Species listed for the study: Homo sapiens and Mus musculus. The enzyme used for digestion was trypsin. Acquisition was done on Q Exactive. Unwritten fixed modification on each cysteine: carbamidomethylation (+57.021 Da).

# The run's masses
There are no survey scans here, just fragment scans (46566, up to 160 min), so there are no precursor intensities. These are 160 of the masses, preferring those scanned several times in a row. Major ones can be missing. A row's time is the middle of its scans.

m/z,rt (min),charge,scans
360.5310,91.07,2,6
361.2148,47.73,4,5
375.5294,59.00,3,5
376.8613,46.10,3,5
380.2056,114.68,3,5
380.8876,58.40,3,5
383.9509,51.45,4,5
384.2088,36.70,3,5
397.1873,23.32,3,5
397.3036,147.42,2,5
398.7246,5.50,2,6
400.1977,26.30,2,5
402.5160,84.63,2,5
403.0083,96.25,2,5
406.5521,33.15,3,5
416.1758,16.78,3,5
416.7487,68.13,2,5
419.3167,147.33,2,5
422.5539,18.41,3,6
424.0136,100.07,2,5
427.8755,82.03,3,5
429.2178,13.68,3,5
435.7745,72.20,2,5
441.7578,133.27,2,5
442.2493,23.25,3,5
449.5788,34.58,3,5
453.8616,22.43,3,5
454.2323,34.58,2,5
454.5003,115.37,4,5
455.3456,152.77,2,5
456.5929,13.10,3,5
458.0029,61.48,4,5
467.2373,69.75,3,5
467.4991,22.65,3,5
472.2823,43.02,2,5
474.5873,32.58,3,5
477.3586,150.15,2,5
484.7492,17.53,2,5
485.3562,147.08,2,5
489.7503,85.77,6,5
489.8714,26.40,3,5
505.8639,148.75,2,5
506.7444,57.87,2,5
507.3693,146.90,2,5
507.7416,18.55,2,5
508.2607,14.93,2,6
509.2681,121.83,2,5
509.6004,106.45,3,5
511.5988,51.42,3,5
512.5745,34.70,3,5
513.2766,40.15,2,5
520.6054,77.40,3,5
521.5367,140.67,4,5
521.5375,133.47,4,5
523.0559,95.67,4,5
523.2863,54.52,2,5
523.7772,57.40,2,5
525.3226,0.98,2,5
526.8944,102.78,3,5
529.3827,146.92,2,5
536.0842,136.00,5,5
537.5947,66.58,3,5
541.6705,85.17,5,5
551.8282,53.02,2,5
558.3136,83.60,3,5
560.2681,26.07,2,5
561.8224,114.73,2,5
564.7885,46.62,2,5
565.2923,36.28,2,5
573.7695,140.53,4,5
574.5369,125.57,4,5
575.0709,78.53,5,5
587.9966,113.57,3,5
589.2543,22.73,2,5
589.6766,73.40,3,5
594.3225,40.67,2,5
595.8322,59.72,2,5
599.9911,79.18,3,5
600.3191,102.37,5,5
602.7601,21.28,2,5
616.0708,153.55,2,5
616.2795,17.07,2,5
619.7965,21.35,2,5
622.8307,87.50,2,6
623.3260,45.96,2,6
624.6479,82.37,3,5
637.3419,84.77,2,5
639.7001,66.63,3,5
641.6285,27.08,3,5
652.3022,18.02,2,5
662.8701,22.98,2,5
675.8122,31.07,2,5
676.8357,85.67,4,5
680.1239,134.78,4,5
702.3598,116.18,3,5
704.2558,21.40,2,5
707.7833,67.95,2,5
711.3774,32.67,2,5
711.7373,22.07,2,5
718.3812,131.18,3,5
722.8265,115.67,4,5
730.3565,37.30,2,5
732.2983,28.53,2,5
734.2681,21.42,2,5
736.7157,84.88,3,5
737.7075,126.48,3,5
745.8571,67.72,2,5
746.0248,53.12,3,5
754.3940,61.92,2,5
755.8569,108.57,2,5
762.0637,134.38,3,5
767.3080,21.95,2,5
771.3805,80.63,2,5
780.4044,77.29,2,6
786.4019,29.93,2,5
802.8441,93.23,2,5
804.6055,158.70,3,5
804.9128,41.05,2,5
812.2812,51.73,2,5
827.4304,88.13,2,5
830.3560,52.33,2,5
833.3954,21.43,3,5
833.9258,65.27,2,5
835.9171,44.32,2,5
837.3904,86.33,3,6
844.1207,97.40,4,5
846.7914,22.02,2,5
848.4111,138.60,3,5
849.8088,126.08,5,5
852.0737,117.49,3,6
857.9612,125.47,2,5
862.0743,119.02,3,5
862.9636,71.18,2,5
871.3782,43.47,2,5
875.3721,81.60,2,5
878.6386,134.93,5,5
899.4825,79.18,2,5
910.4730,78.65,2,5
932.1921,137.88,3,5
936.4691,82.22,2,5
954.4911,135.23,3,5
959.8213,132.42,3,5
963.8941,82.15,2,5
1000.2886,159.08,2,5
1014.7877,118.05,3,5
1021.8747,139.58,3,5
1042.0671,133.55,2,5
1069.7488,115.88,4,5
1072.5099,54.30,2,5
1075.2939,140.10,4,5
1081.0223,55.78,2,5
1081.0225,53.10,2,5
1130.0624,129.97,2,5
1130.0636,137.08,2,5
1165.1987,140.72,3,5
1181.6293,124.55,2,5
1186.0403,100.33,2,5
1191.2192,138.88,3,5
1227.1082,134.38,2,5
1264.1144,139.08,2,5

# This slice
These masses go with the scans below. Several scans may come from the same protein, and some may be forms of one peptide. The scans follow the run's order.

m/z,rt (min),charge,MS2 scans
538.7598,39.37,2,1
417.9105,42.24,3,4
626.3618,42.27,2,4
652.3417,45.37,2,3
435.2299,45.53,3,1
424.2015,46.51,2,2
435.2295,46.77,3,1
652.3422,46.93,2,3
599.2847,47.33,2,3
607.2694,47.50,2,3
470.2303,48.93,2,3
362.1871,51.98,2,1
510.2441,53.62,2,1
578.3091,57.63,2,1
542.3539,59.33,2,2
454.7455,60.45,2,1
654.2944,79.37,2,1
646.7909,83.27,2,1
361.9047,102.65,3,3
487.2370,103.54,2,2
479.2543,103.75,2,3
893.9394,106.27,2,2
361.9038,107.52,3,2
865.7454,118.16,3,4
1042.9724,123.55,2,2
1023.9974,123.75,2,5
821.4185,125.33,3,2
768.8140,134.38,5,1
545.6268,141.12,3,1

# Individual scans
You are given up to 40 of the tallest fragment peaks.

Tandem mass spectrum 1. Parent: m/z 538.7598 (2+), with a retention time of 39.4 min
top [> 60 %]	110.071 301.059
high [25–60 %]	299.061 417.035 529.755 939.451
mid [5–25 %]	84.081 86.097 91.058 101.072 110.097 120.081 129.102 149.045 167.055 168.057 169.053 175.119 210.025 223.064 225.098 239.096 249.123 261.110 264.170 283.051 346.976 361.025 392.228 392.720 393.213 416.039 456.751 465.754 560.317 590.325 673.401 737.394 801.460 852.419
ID: HSDFTAAATR, probability 99%
Protein: Clustered mitochondria protein homolog (Cluh, Q5SW19, Mus musculus)
Assigned peaks: 110.071 H immonium, 529.755 precursor-H2O^2, 939.451 y9, 175.119 y1, 225.098 b2, 852.419 y8, 120.081 F immonium, 737.394 y7, 590.325 y6

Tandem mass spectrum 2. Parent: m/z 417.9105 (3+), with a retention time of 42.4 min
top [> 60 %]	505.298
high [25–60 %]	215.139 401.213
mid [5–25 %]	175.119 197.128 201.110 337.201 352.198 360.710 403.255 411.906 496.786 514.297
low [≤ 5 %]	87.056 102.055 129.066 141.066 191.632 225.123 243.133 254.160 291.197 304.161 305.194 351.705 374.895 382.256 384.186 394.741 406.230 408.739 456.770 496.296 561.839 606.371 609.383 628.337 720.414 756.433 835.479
ID: ELPRKNLPER, probability 99%
Protein: Clustered mitochondria protein homolog (Cluh, Q5SW19, Mus musculus)
Assigned peaks: 505.298 y8^2, 215.139 a2, 401.213 y3, 411.906 precursor-H2O^3, 175.119 y1, 496.786 y8-NH3^2, 337.201 y8^3, 514.297 y4, 201.110 y3^2, 360.710 b6-H2O^2, 606.371 b5-H2O, 102.055 a1, 609.383 int. PRKNL, 720.414 b6-H2O, 561.839 y9^2, 456.770 y7^2, 243.133 b2, 628.337 y5, 304.161 y2, 225.123 b2-H2O, 496.296 int. PRKN, 254.160 int. PR, 374.895 y9^3, 384.186 y3-NH3, 756.433 y6, 382.256 int. PRK, 87.056 N immonium

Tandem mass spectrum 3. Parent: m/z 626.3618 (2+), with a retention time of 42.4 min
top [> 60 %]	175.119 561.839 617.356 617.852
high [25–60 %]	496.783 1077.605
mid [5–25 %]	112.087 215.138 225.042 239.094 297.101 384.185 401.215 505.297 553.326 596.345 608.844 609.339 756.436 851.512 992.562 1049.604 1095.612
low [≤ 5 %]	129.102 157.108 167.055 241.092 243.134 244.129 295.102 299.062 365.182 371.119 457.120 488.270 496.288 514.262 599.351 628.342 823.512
The same neutral mass as scan 2, in a different charge state and at about the same time. Shared peaks include scan 2's b2, y1, y3, y5, y6, y8^2 and y9^2.
ID: ELPRKNLPER, probability 99%
Protein: Clustered mitochondria protein homolog (Cluh, Q5SW19, Mus musculus)
Assigned peaks: 617.852 precursor-NH3^2, 617.356 precursor-H2O^2, 561.839 y9^2, 175.119 y1, 496.783 y8-NH3^2, 1077.605 b9, 505.297 y8^2, 215.138 a2, 992.562 y8-NH3, 756.436 y6, 553.326 y9-NH3^2, 851.512 b7, 401.215 y3, 384.185 y3-NH3, 112.087 R-NH3 immonium, 1049.604 a9, 157.108 y1-H2O, 496.288 b4, 823.512 a7, 628.342 y5, 243.134 b2

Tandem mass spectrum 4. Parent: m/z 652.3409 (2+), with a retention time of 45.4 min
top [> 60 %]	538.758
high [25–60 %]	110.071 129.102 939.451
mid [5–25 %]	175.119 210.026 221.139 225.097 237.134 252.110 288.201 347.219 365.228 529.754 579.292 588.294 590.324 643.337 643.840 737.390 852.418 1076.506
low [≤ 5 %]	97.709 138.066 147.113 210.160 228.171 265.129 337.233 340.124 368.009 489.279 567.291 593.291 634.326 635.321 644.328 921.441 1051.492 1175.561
Against scan 1, the neutral mass is about 227.16 Da heavier. The peaks in common include that scan's y1, y6, y7, y8 and y9.
ID: KVHSDFTAAATR, probability 99%
Protein: Clustered mitochondria protein homolog (Cluh, Q5SW19, Mus musculus)
Assigned peaks: 538.758 y10^2, 939.451 y9, 110.071 H immonium, 529.754 y10-H2O^2, 1076.506 y10, 588.294 y11^2, 852.418 y8, 643.840 precursor-H2O^2 13C, 643.337 precursor-H2O^2, 737.390 y7, 225.097 int. HS, 175.119 y1, 365.228 b3, 237.134 int. VH, 590.324 y6, 347.219 b3-H2O, 579.292 y11-H2O^2, 1175.561 y11, 921.441 y9-H2O, 567.291 b5, 228.171 b2, 489.279 y5, 340.124 int. HSD, 337.233 a3, 210.160 b2-H2O

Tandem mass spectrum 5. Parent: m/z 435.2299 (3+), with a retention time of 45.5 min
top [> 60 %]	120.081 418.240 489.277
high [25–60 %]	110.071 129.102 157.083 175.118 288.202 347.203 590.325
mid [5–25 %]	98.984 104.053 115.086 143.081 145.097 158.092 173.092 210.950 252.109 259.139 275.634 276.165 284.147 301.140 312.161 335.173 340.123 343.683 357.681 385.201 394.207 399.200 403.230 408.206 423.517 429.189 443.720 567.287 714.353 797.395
The same neutral mass as scan 4, in a different charge state and at about the same time. The peaks in common include scan 4's b5, y1, y5 and y6.
ID: KVHSDFTAAATR, probability 99%
Protein: Clustered mitochondria protein homolog (Cluh, Q5SW19, Mus musculus)
Assigned peaks: 418.240 y4, 489.277 y5, 120.081 F immonium, 347.203 y3, 175.118 y1, 110.071 H immonium, 590.325 y6, 399.200 b7-H2O^2, 567.287 b5, 276.165 y2, 408.206 b7^2, 115.086 int. AA-CO, 259.139 y2-NH3, 275.634 b5-NH3^2, 714.353 b6, 284.147 b5^2, 357.681 b6^2, 143.081 int. AA, 145.097 int. TA-CO, 173.092 int. TA, 443.720 b8^2, 797.395 b7-H2O, 158.092 y1-NH3, 340.123 int. HSD

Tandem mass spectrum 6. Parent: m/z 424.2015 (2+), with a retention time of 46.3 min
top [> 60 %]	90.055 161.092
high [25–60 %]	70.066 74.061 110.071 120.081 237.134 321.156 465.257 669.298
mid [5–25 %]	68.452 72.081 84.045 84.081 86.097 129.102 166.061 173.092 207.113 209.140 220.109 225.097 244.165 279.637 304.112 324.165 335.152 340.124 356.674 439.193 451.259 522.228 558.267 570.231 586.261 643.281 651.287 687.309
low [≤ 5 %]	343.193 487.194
ID: VHSDFTAA, probability 99%
Protein: Clustered mitochondria protein homolog (Cluh, Q5SW19, Mus musculus)
Assigned peaks: 90.055 y1, 161.092 y2, 120.081 F immonium, 237.134 b2, 669.298 b6-H2O, 74.061 T immonium, 110.071 H immonium, 439.193 b4, 335.152 b6-H2O^2, 586.261 b5, 72.081 V immonium, 687.309 b6, 324.165 b3, 558.267 a5, 225.097 int. HS, 340.124 int. HSD, 173.092 int. TA, 209.140 a2, 487.194 int. HSDF

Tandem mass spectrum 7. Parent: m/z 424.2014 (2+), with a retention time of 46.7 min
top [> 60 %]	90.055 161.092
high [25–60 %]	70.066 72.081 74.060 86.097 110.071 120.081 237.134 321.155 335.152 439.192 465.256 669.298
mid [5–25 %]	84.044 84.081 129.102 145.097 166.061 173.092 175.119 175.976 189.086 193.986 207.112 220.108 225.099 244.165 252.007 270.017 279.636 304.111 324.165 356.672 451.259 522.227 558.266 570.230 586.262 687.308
Same precursor as scan 6 and at about the same time. Recurring here: that scan's b2, b3, b4, b5, b6, y1 and y2.
ID: VHSDFTAA, probability 99%
Protein: Clustered mitochondria protein homolog (Cluh, Q5SW19, Mus musculus)
Assigned peaks: 90.055 y1, 161.092 y2, 120.081 F immonium, 237.134 b2, 74.060 T immonium, 669.298 b6-H2O, 72.081 V immonium, 110.071 H immonium, 335.152 b6-H2O^2, 439.192 b4, 586.262 b5, 687.308 b6, 558.266 a5, 324.165 b3, 145.097 int. TA-CO, 173.092 int. TA, 225.099 int. HS

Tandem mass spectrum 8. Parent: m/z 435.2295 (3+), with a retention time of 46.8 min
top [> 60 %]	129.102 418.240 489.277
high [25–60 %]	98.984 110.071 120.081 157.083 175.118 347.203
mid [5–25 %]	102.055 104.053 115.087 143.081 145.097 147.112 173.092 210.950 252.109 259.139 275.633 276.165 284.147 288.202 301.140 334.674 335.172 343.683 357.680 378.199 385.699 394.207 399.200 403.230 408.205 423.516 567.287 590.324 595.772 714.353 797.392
The same neutral mass as scan 4, in a different charge state. Recurring here: scan 4's b5, y1, y5 and y6.
ID: KVHSDFTAAATR, probability 99%
Protein: Clustered mitochondria protein homolog (Cluh, Q5SW19, Mus musculus)
Assigned peaks: 418.240 y4, 489.277 y5, 120.081 F immonium, 347.203 y3, 175.118 y1, 110.071 H immonium, 590.324 y6, 399.200 b7-H2O^2, 276.165 y2, 567.287 b5, 408.205 b7^2, 714.353 b6, 284.147 b5^2, 115.087 int. AA-CO, 357.680 b6^2, 145.097 int. TA-CO, 259.139 y2-NH3, 143.081 int. AA, 275.633 b5-NH3^2, 173.092 int. TA, 797.392 b7-H2O

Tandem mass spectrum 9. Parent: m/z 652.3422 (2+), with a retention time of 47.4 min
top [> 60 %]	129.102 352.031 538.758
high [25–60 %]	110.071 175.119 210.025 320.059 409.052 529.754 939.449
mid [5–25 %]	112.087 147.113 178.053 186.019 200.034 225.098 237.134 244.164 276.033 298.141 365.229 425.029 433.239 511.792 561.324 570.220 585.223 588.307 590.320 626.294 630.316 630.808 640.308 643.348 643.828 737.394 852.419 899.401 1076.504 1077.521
The same precursor as scan 4, but 2 min later. Shared peaks include scan 4's b3, y1, y6, y7, y8, y9, y10 and y10^2.
ID: KVHSDFTAAATR, probability 99%
Protein: Clustered mitochondria protein homolog (Cluh, Q5SW19, Mus musculus)
Assigned peaks: 538.758 y10^2, 939.449 y9, 110.071 H immonium, 175.119 y1, 529.754 y10-H2O^2, 852.419 y8, 1076.504 y10, 237.134 int. VH, 643.828 precursor-NH3^2, 737.394 y7, 365.229 b3, 225.098 int. HS, 590.320 y6, 112.087 R-NH3 immonium

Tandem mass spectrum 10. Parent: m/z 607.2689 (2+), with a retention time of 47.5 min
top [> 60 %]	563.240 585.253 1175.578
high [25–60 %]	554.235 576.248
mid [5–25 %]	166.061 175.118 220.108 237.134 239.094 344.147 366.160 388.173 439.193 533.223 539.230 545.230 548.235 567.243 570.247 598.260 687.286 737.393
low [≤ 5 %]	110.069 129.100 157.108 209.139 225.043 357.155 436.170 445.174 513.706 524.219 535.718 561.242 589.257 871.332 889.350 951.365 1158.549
ID: VHSDFTAAATR and a calcium ion in place of two protons (+37.947 Da), position not fixed by the fragments, probability 40%
Protein: Clustered mitochondria protein homolog (Cluh, Q5SW19, Mus musculus), if the peptide is right
Assigned peaks: 237.134 b2, 598.260 precursor-H2O^2, 175.118 y1, 737.393 y7, 157.108 y1-H2O, 209.139 a2, 110.069 H immonium

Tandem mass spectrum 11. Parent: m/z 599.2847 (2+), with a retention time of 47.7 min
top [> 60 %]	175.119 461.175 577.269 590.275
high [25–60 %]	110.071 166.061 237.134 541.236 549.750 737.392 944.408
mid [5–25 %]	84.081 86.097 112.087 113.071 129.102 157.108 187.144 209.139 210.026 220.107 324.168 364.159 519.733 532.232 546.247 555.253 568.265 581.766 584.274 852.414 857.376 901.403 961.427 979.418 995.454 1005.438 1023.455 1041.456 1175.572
Compared with scan 4, this peptide measures about 106.11 Da lighter. Recurring here: that scan's y1 and y7. Moved by the same mass: that scan's b5 to 461.175 (b4 here).
ID: VHSDFTAAATR + a sodium ion in place of a proton (+21.982 Da) (site open), probability 90%
Protein: Clustered mitochondria protein homolog (Cluh, Q5SW19, Mus musculus)
Assigned peaks: 175.119 y1, 590.275 precursor-H2O^2, 461.175 b4, 737.392 y7, 237.134 b2, 549.750 y10^2, 944.408 y9-NH3, 541.236 y10-NH3^2, 110.071 H immonium, 995.454 a10, 209.139 a2, 1023.455 b10, 961.427 y9, 112.087 R-NH3 immonium, 1005.438 b10-H2O, 857.376 y8-NH3, 157.108 y1-H2O, 324.168 b3

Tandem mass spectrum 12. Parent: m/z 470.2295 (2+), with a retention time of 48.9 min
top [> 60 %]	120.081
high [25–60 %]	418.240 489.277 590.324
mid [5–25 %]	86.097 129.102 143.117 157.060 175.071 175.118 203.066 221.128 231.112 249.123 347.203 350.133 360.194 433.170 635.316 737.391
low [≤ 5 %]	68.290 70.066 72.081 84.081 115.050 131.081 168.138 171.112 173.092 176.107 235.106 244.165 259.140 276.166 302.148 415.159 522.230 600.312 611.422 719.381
Relative to scan 1, this peptide measures about 137.06 Da lighter. Recurring here: that scan's y1, y6 and y7.
ID: SDFTAAATR, probability 99%
Protein: Clustered mitochondria protein homolog (Cluh, Q5SW19, Mus musculus)
Assigned peaks: 120.081 F immonium, 489.277 y5, 590.324 y6, 418.240 y4, 203.066 b2, 737.391 y7, 175.071 a2, 347.203 y3, 221.128 int. FT-CO, 175.118 y1, 249.123 int. FT, 360.194 y7-H2O^2, 350.133 b3, 231.112 int. FT-H2O, 433.170 b4-H2O, 259.140 y2-NH3, 719.381 y7-H2O, 276.166 y2, 173.092 int. TA

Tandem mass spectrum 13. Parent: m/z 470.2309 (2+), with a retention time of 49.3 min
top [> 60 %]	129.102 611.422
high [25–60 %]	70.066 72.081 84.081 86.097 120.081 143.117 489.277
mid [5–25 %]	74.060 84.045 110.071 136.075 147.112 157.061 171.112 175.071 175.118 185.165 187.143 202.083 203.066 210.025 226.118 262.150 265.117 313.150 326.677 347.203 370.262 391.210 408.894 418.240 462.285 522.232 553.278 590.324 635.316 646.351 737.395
The same precursor as scan 12 and at about the same time. Recurring here: scan 12's b2, y1, y3, y4, y5, y6 and y7.
ID: SDFTAAATR, probability 99%
Protein: Clustered mitochondria protein homolog (Cluh, Q5SW19, Mus musculus)
Assigned peaks: 120.081 F immonium, 489.277 y5, 590.324 y6, 175.118 y1, 418.240 y4, 203.066 b2, 737.395 y7, 175.071 a2, 74.060 T immonium, 347.203 y3

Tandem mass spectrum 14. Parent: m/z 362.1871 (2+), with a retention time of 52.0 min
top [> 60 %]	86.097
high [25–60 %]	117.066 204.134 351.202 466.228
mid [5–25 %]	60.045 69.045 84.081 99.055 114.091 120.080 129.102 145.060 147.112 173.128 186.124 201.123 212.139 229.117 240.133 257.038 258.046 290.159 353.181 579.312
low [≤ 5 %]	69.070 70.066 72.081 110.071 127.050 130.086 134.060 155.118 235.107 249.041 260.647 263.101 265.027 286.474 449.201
ID: GSIDFGK, probability 99%
Protein: Clustered mitochondria protein homolog (Cluh, Q5SW19, Mus musculus)
Assigned peaks: 86.097 L/I immonium, 466.228 y4, 351.202 y3, 117.066 a2, 204.134 y2, 145.060 b2, 173.128 int. SI-CO, 579.312 y5, 129.102 y1-H2O, 147.112 y1, 84.081 K-NH3 immonium, 60.045 S immonium, 120.080 F immonium, 186.124 y2-H2O, 201.123 int. SI, 229.117 int. ID, 353.181 precursor-H2O^2, 290.159 y5^2, 240.133 b3-H2O, 235.107 int. DF-CO, 130.086 y1-NH3, 127.050 b2-H2O, 263.101 int. DF, 449.201 y4-NH3

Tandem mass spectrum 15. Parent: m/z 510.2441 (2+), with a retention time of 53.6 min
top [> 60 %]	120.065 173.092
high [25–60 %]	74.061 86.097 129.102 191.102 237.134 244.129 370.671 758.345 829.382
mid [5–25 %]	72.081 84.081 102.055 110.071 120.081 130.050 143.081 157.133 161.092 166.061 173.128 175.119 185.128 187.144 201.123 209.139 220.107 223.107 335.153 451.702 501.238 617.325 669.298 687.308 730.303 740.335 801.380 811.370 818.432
Compared with scan 6, this peptide measures about 172.09 Da heavier. Recurring here: that scan's b2 and b6. Moved by the same mass: that scan's b5 to 758.345 (b7 here).
ID: VHSDFTAAAT, probability 99%
Protein: Clustered mitochondria protein homolog (Cluh, Q5SW19, Mus musculus)
Assigned peaks: 120.065 y1, 173.092 y2-H2O, 758.345 b7, 237.134 b2, 191.102 y2, 829.382 b8, 74.061 T immonium, 370.671 b7-H2O^2, 244.129 y3-H2O, 669.298 b6-H2O, 740.335 b7-H2O, 110.071 H immonium, 102.055 y1-H2O, 451.702 y9-H2O^2, 143.081 int. AA, 687.308 b6, 72.081 V immonium, 811.370 b8-H2O, 120.081 F immonium, 209.139 a2, 335.153 b6-H2O^2, 501.238 precursor-H2O^2

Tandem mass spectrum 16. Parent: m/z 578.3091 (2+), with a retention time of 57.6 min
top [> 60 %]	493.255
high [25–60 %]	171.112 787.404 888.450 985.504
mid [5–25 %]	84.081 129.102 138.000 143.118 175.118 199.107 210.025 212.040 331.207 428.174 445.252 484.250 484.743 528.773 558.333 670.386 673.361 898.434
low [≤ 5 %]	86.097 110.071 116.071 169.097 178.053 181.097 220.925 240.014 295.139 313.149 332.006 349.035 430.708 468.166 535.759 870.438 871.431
ID: VAPTNDLNGVR, probability 99%
Protein: Clustered mitochondria protein homolog (Cluh, Q5SW19, Mus musculus)
Assigned peaks: 493.255 y9^2, 787.404 y7, 888.450 y8, 171.112 b2, 985.504 y9, 143.118 a2, 199.107 int. PT, 558.333 y5, 484.743 y9-NH3^2, 673.361 y6, 445.252 y4, 175.118 y1, 528.773 y10^2, 484.250 y9-H2O^2, 331.207 y3, 428.174 int. PTND, 295.139 int. PTN-H2O, 181.097 int. PT-H2O, 871.431 y8-NH3, 870.438 y8-H2O, 313.149 int. PTN, 86.097 L/I immonium, 169.097 int. AP

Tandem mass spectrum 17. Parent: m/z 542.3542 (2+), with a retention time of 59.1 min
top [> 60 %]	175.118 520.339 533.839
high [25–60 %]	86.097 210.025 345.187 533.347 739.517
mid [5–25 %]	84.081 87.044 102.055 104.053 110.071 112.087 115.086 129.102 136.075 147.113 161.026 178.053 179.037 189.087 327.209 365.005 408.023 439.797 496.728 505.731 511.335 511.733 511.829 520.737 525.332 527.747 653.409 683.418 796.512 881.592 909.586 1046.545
ID: TSRPLKILR, probability 99%
Protein: Clustered mitochondria protein homolog (Cluh, Q5SW19, Mus musculus)
Assigned peaks: 533.839 precursor-NH3^2, 175.118 y1, 739.517 y6, 345.187 b3, 533.347 precursor-H2O^2, 86.097 L/I immonium, 909.586 b8, 112.087 R-NH3 immonium, 84.081 K-NH3 immonium, 881.592 a8, 683.418 b6, 189.087 b2, 439.797 y7-NH3^2

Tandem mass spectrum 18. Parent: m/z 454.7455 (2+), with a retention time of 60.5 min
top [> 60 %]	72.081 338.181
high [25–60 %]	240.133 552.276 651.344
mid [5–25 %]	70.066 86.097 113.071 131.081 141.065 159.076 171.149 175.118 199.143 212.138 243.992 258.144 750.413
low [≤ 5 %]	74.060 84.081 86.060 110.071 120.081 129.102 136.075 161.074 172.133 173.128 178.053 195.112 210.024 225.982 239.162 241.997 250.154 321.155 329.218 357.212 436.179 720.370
ID: GTVVVDYR, probability 99%
Protein: Clustered mitochondria protein homolog (Cluh, Q5SW19, Mus musculus)
Assigned peaks: 72.081 V immonium, 338.181 y2, 240.133 b3-H2O, 651.344 y5, 552.276 y4, 171.149 int. VV-CO, 159.076 b2, 131.081 a2, 750.413 y6, 199.143 int. VV, 258.144 b3, 175.118 y1, 141.065 b2-H2O, 74.060 T immonium, 357.212 b4, 321.155 y2-NH3, 136.075 Y immonium, 329.218 a4, 436.179 y3-NH3

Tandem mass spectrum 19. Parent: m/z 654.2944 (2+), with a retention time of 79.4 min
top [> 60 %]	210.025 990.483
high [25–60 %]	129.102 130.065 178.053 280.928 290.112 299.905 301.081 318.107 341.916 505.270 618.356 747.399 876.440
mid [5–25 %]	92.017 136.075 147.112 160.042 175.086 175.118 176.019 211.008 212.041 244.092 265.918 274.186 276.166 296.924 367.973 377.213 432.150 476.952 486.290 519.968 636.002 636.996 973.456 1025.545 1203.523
ID: DW[Oxidation]NEELQTTR, probability 75%
Protein: Clustered mitochondria protein homolog (Cluh, Q5SW19, Mus musculus), if the peptide is right
Assigned peaks: 990.483 y8, 318.107 b2, 290.112 a2, 747.399 y6, 618.356 y5, 876.440 y7, 505.270 y4, 377.213 y3, 175.118 y1, 973.456 y8-NH3, 276.166 y2, 432.150 b3

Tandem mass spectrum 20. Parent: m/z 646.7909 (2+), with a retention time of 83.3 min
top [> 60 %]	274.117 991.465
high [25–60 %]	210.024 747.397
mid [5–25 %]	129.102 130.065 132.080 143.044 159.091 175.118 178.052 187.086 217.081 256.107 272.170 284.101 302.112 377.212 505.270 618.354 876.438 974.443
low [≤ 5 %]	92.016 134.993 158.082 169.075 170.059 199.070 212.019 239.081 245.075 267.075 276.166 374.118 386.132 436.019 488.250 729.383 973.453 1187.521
ID: DWN[Deamidated]EELQTTR, probability 99%
Protein: Clustered mitochondria protein homolog (Cluh, Q5SW19, Mus musculus)
Assigned peaks: 991.465 y8, 274.117 a2, 747.397 y6, 284.101 b2-H2O, 302.112 b2, 618.354 y5, 505.270 y4, 876.438 y7, 377.212 y3, 175.118 y1, 159.091 W immonium, 974.443 y8-NH3, 217.081 int. N[Deamidated]E-CO, 973.453 y8-H2O, 245.075 int. N[Deamidated]E, 374.118 int. N[Deamidated]EE, 276.166 y2, 729.383 y6-H2O

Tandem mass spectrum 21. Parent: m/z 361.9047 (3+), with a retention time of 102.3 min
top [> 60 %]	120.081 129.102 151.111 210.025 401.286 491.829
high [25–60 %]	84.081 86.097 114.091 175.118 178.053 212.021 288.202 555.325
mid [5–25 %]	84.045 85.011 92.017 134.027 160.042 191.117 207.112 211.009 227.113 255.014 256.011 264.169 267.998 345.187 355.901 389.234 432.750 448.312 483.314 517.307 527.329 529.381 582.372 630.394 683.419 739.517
The same neutral mass as scan 17, at another charge, but 43 min later. Recurring here: that scan's b3, b6, y1 and y6.
ID: TSRPLKILR, probability 99%
Protein: Clustered mitochondria protein homolog (Cluh, Q5SW19, Mus musculus)
Assigned peaks: 491.829 y8^2, 401.286 y3, 288.202 y2, 86.097 L/I immonium, 175.118 y1, 84.081 K-NH3 immonium, 555.325 b5, 527.329 a5, 683.419 b6, 529.381 y4, 355.901 precursor-H2O^3, 483.314 y8-NH3^2, 448.312 y7^2, 345.187 b3, 739.517 y6

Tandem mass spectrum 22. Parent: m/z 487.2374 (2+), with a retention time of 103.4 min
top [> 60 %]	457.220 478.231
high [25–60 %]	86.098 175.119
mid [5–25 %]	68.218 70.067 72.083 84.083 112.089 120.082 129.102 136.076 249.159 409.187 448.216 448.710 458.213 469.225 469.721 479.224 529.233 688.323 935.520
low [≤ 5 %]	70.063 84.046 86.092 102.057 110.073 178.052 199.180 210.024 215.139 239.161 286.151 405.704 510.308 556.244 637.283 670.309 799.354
ID: no reliable match

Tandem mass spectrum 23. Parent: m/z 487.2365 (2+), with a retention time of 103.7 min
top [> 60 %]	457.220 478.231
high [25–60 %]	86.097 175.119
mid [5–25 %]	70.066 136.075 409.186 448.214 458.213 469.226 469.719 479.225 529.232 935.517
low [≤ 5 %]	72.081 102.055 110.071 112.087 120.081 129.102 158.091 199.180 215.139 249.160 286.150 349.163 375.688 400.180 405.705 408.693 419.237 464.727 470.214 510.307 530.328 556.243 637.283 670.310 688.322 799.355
ID: YLELLER + a calcium ion in place of two protons (+37.947 Da) (site open), probability 90%
Protein: Clustered mitochondria protein homolog (Cluh, Q5SW19, Mus musculus)
Assigned peaks: 478.231 precursor-H2O^2, 175.119 y1, 86.097 L/I immonium, 136.075 Y immonium, 799.355 b6, 249.160 a2, 112.087 R-NH3 immonium, 670.310 b5, 286.150 y2-H2O, 530.328 y4, 349.163 y5^2, 405.705 y6^2, 102.055 E immonium, 158.091 y1-NH3

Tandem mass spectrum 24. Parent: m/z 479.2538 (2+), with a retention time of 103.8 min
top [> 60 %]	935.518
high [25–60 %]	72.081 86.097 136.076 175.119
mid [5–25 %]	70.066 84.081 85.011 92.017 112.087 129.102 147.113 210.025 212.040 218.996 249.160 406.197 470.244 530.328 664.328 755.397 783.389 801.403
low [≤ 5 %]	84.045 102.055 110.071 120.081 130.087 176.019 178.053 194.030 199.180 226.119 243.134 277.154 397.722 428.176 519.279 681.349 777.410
Relative to scan 23, the neutral mass is about 15.97 Da lighter. Recurring here: scan 23's y1 and y4. Moved by the same mass, divided by the ion's charge: that scan's b6 to 783.389, y6^2 to 397.722.
ID: YLELLER plus a sodium ion in place of a proton (+21.982 Da), site not determined, probability 90%
Protein: Clustered mitochondria protein homolog (Cluh, Q5SW19, Mus musculus)
Assigned peaks: 175.119 y1, 86.097 L/I immonium, 136.076 Y immonium, 249.160 a2, 783.389 b6, 530.328 y4, 112.087 R-NH3 immonium, 470.244 precursor-H2O^2, 755.397 a6, 664.328 y5-NH3, 428.176 b3, 277.154 b2, 102.055 E immonium, 84.045 E-H2O immonium, 681.349 y5, 397.722 y6^2, 777.410 y6-NH3

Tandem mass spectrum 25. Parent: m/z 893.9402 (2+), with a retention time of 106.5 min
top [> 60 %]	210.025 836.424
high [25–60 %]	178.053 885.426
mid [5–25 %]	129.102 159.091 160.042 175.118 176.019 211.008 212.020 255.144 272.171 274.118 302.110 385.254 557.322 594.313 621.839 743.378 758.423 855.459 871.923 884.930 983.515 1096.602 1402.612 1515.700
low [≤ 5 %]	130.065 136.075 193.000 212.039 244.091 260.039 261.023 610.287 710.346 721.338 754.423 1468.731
ID: DWNEELQTTRELPR, probability 99%
Protein: Clustered mitochondria protein homolog (Cluh, Q5SW19, Mus musculus)
Assigned peaks: 836.424 y13^2, 885.426 precursor-NH3^2, 557.322 y9^2, 385.254 y3, 884.930 precursor-H2O^2, 255.144 y2-NH3, 272.171 y2, 1515.700 b12, 175.118 y1, 621.839 y10^2, 1402.612 b11, 302.110 b2, 274.118 a2, 1096.602 y9-NH3, 855.459 y7-NH3, 983.515 y8-NH3, 743.378 y12^2, 159.091 W immonium, 754.423 y6-NH3, 244.091 int. NE, 1468.731 y12-NH3

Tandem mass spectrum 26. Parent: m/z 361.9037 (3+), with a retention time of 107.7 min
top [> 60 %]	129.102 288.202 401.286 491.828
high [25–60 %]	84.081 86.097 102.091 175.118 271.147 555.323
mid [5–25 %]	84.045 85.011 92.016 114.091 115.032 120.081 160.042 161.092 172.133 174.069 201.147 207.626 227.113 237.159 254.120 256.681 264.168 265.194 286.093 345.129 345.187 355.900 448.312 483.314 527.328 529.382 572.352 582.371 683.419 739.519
The same precursor as scan 21, but 5 min later. Recurring here: that scan's b6, y1, y2, y3, y4, y6, y7^2 and y8^2.
ID: TSRPLKILR, probability 99%
Protein: Clustered mitochondria protein homolog (Cluh, Q5SW19, Mus musculus)
Assigned peaks: 491.828 y8^2, 401.286 y3, 288.202 y2, 86.097 L/I immonium, 175.118 y1, 84.081 K-NH3 immonium, 555.323 b5, 529.382 y4, 527.328 a5, 345.187 b3, 683.419 b6, 355.900 precursor-H2O^3, 448.312 y7^2, 483.314 y8-NH3^2, 161.092 a2, 201.147 y3^2, 739.519 y6, 256.681 y4-NH3^2, 265.194 y4^2

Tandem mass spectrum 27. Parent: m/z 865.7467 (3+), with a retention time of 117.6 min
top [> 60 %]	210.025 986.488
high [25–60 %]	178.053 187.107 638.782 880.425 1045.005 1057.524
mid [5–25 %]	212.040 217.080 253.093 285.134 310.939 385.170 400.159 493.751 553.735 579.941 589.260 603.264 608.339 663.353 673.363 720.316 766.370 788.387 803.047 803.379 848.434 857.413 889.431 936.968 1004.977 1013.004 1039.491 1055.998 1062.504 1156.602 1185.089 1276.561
ID: DHYKDFGGDVAAYVAPTN[Deamidated]DLNGVR, probability 80%; else DHYKDFGGDVAAYVAPTNDLN[Deamidated]GVR, probability 10%
Positional isomers that this scan does not fully resolve.
Protein: Clustered mitochondria protein homolog (Cluh, Q5SW19, Mus musculus)
Assigned peaks (first sequence): 986.488 y9, 1057.524 y10, 638.782 b12^2, 603.264 b11^2, 493.751 y9^2, 1156.602 y11, 788.387 y7, 673.363 y6, 253.093 b2, 385.170 int. APTN[Deamidated], 720.316 b13^2, 889.431 y8, 1276.561 b12

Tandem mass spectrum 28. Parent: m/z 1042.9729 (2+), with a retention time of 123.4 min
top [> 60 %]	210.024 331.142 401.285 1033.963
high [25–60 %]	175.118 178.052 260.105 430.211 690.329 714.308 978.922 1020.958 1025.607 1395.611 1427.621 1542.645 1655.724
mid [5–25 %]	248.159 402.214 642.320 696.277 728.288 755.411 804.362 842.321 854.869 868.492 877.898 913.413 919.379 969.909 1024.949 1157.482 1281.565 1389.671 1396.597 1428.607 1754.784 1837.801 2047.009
ID: GAMAVIDGNVMAINPSEETK with a potassium ion in place of a proton (+37.956 Da); the site is not settled, probability 40%
Protein: Clustered mitochondria protein homolog (Cluh, Q5SW19, Mus musculus), if the peptide is right
Assigned peaks: 1033.963 precursor-H2O^2, 331.142 b4, 1542.645 y14, 430.211 b5, 1655.724 y15, 690.329 y6, 260.105 b3, 1395.611 b14, 248.159 y2, 696.277 b7, 804.362 y7, 402.214 a5, 913.413 y17^2, 1754.784 y16, 1281.565 b13, 1389.671 y13, 1837.801 b18, 877.898 y16^2

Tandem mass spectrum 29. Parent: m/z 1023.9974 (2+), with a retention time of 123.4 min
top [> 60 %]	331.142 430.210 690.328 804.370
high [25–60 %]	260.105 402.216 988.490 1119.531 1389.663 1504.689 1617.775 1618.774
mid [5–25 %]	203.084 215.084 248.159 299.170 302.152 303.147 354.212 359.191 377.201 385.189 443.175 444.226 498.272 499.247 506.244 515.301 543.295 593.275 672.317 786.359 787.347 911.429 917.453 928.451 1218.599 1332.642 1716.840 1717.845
ID: GAMAVIDGNVMAINPSEETK, probability 99%
Protein: Clustered mitochondria protein homolog (Cluh, Q5SW19, Mus musculus)
Assigned peaks: 690.328 y6, 331.142 b4, 804.370 y7, 430.210 b5, 1119.531 y10, 260.105 b3, 1504.689 y14, 1618.774 y15 13C, 988.490 y9, 1617.775 y15, 1389.663 y13, 402.216 a5, 917.453 y8, 299.170 int. AIN, 1218.599 y11, 303.147 a4, 928.451 b10, 543.295 b6, 787.347 y7-NH3, 672.317 y6-H2O, 248.159 y2, 377.201 y3, 443.175 int. PSEE, 911.429 b10-NH3, 203.084 int. AM, 1717.845 y16 13C, 1332.642 y12, 302.152 int. MAV, 506.244 y4, 1716.840 y16, 359.191 y3-H2O, 593.275 y5, 786.359 y7-H2O, 515.301 a6

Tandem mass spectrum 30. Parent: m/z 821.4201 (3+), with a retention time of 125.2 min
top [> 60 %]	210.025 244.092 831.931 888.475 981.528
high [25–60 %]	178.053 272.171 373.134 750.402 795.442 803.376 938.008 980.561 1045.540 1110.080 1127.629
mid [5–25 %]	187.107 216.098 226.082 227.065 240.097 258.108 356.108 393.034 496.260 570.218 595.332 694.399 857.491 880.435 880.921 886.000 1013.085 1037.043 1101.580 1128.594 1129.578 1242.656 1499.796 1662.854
ID: DQEQSVIYGSIDFGKTVVSHPR, probability 90%
Protein: Clustered mitochondria protein homolog (Cluh, Q5SW19, Mus musculus)
Assigned peaks: 888.475 y16^2, 831.931 y15^2, 981.528 y18^2, 244.092 b2, 750.402 y14^2, 373.134 b3, 938.008 y17^2, 1110.080 y20^2, 980.561 y9, 272.171 y2, 795.442 y7, 1127.629 y10, 1242.656 y11, 1499.796 y14, 595.332 y5, 496.260 y4, 1662.854 y15, 227.065 b2-NH3, 1037.043 y19-NH3^2, 187.107 int. SV, 226.082 b2-H2O, 216.098 a2, 240.097 int. QE-H2O, 356.108 b3-NH3, 694.399 y6, 258.108 int. QE, 570.218 b5-H2O

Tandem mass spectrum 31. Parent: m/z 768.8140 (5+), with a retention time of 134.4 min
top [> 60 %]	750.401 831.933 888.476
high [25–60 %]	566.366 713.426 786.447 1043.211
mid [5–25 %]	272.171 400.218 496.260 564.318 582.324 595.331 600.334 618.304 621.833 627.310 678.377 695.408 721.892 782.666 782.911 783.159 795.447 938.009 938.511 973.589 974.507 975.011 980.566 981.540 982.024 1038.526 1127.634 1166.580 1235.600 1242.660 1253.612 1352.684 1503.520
Compared with scan 30, this peptide measures about 1377.80 Da heavier. Shared peaks include that scan's y5, y7, y10, y11, y14^2, y15^2, y16^2 and y17^2.
ID: VTAQSIIPGILERDQEQSVIYGSIDFGKTVVSHPR, probability 99%
Protein: Clustered mitochondria protein homolog (Cluh, Q5SW19, Mus musculus)
Assigned peaks: 831.933 y15^2, 750.401 y14^2, 888.476 y16^2, 1043.211 y28^3, 600.334 b6, 795.447 y7, 975.011 b18-NH3^2, 582.324 b6-H2O, 595.331 y5, 564.318 y10^2, 721.892 y13^2, 695.408 b7-H2O, 974.507 b18-H2O^2, 938.511 y17^2 13C, 496.260 y4, 272.171 y2, 400.218 b4, 621.833 y11^2, 1242.660 y11, 1127.634 y10, 678.377 y12^2, 938.009 y17^2

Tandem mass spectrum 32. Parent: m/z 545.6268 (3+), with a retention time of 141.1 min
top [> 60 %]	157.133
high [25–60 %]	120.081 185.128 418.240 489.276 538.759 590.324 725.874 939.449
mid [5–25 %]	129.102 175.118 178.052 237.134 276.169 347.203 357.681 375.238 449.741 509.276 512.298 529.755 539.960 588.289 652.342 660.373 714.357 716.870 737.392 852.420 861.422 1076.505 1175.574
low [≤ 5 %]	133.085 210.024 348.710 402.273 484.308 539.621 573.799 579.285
Compared with scan 9, this peptide measures about 331.19 Da heavier. The peaks in common include scan 9's y1, y6, y7, y8, y9, y10 and y10^2.
ID: AIFKVHSDFTAAATR, probability 99%
Protein: Clustered mitochondria protein homolog (Cluh, Q5SW19, Mus musculus)
Assigned peaks: 157.133 a2, 725.874 y13^2, 489.276 y5, 418.240 y4, 120.081 F immonium, 185.128 b2, 590.324 y6, 538.759 y10^2, 939.449 y9, 737.392 y7, 276.169 y2, 1076.505 y10, 449.741 b8^2, 652.342 y12^2, 852.420 y8, 716.870 y13-H2O^2, 347.203 y3, 175.118 y1, 588.289 y11^2, 512.298 int. FKVH, 237.134 int. VH, 1175.574 y11, 375.238 int. FKV, 529.755 y10-H2O^2, 539.960 precursor-H2O^3 13C, 348.710 b6^2, 539.621 precursor-H2O^3, 573.799 b10^2, 579.285 y11-H2O^2

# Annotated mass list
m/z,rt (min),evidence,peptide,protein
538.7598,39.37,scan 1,HSDFTAAATR,Cluh
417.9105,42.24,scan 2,ELPRKNLPER,Cluh
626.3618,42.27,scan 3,ELPRKNLPER,Cluh
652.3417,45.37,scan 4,KVHSDFTAAATR,Cluh
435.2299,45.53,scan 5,KVHSDFTAAATR,Cluh
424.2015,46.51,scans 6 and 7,VHSDFTAA,Cluh
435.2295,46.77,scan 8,KVHSDFTAAATR,Cluh
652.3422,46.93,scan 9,KVHSDFTAAATR,Cluh
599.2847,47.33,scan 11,"VHSDFTAAATR, carrying a sodium ion in place of a proton (+21.982 Da) at an undetermined site",Cluh
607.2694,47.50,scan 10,VHSDFTAAATR with a calcium ion in place of two protons (+37.947 Da); the site is not settled (only a guess),"Cluh, if the peptide is right"
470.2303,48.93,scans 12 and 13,SDFTAAATR,Cluh
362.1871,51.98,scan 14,GSIDFGK,Cluh
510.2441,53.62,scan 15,VHSDFTAAAT,Cluh
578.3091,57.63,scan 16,VAPTNDLNGVR,Cluh
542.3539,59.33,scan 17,TSRPLKILR,Cluh
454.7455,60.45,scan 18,GTVVVDYR,Cluh
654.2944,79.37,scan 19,DW[Oxidation]NEELQTTR (uncertain),"Cluh, if the peptide is right"
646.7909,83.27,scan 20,DWN[Deamidated]EELQTTR,Cluh
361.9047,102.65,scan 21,TSRPLKILR,Cluh
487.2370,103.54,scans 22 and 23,"YLELLER plus a calcium ion in place of two protons (+37.947 Da), site not determined",Cluh
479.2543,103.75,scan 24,"YLELLER and a sodium ion in place of a proton (+21.982 Da), position not fixed by the fragments",Cluh
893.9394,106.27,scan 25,DWNEELQTTRELPR,Cluh
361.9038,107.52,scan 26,TSRPLKILR,Cluh
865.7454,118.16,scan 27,DHYKDFGGDVAAYVAPTN[Deamidated]DLNGVR (site uncertain),Cluh
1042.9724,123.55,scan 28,"GAMAVIDGNVMAINPSEETK, carrying a potassium ion in place of a proton (+37.956 Da) at an undetermined site (only a guess)","Cluh, if the peptide is right"
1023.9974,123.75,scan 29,GAMAVIDGNVMAINPSEETK,Cluh
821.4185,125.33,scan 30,DQEQSVIYGSIDFGKTVVSHPR,Cluh
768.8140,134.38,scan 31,VTAQSIIPGILERDQEQSVIYGSIDFGKTVVSHPR,Cluh
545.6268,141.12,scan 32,AIFKVHSDFTAAATR,Cluh

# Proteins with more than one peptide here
- Scans 1, 2, 3, 4, 5, 6, 7, 8, 9, 11, 12, 13, 14, 15, 16, 17, 18, 20, 21, 23, 24, 25, 26, 27, 29, 30, 31 and 32: 19 peptides of Clustered mitochondria protein homolog (Cluh, Q5SW19, Mus musculus). These scans cover residues 356-375, 381-415, 434-457, 471-478 and 482-532 of its 1315 residues. Scans 10, 19 and 28 may belong here too.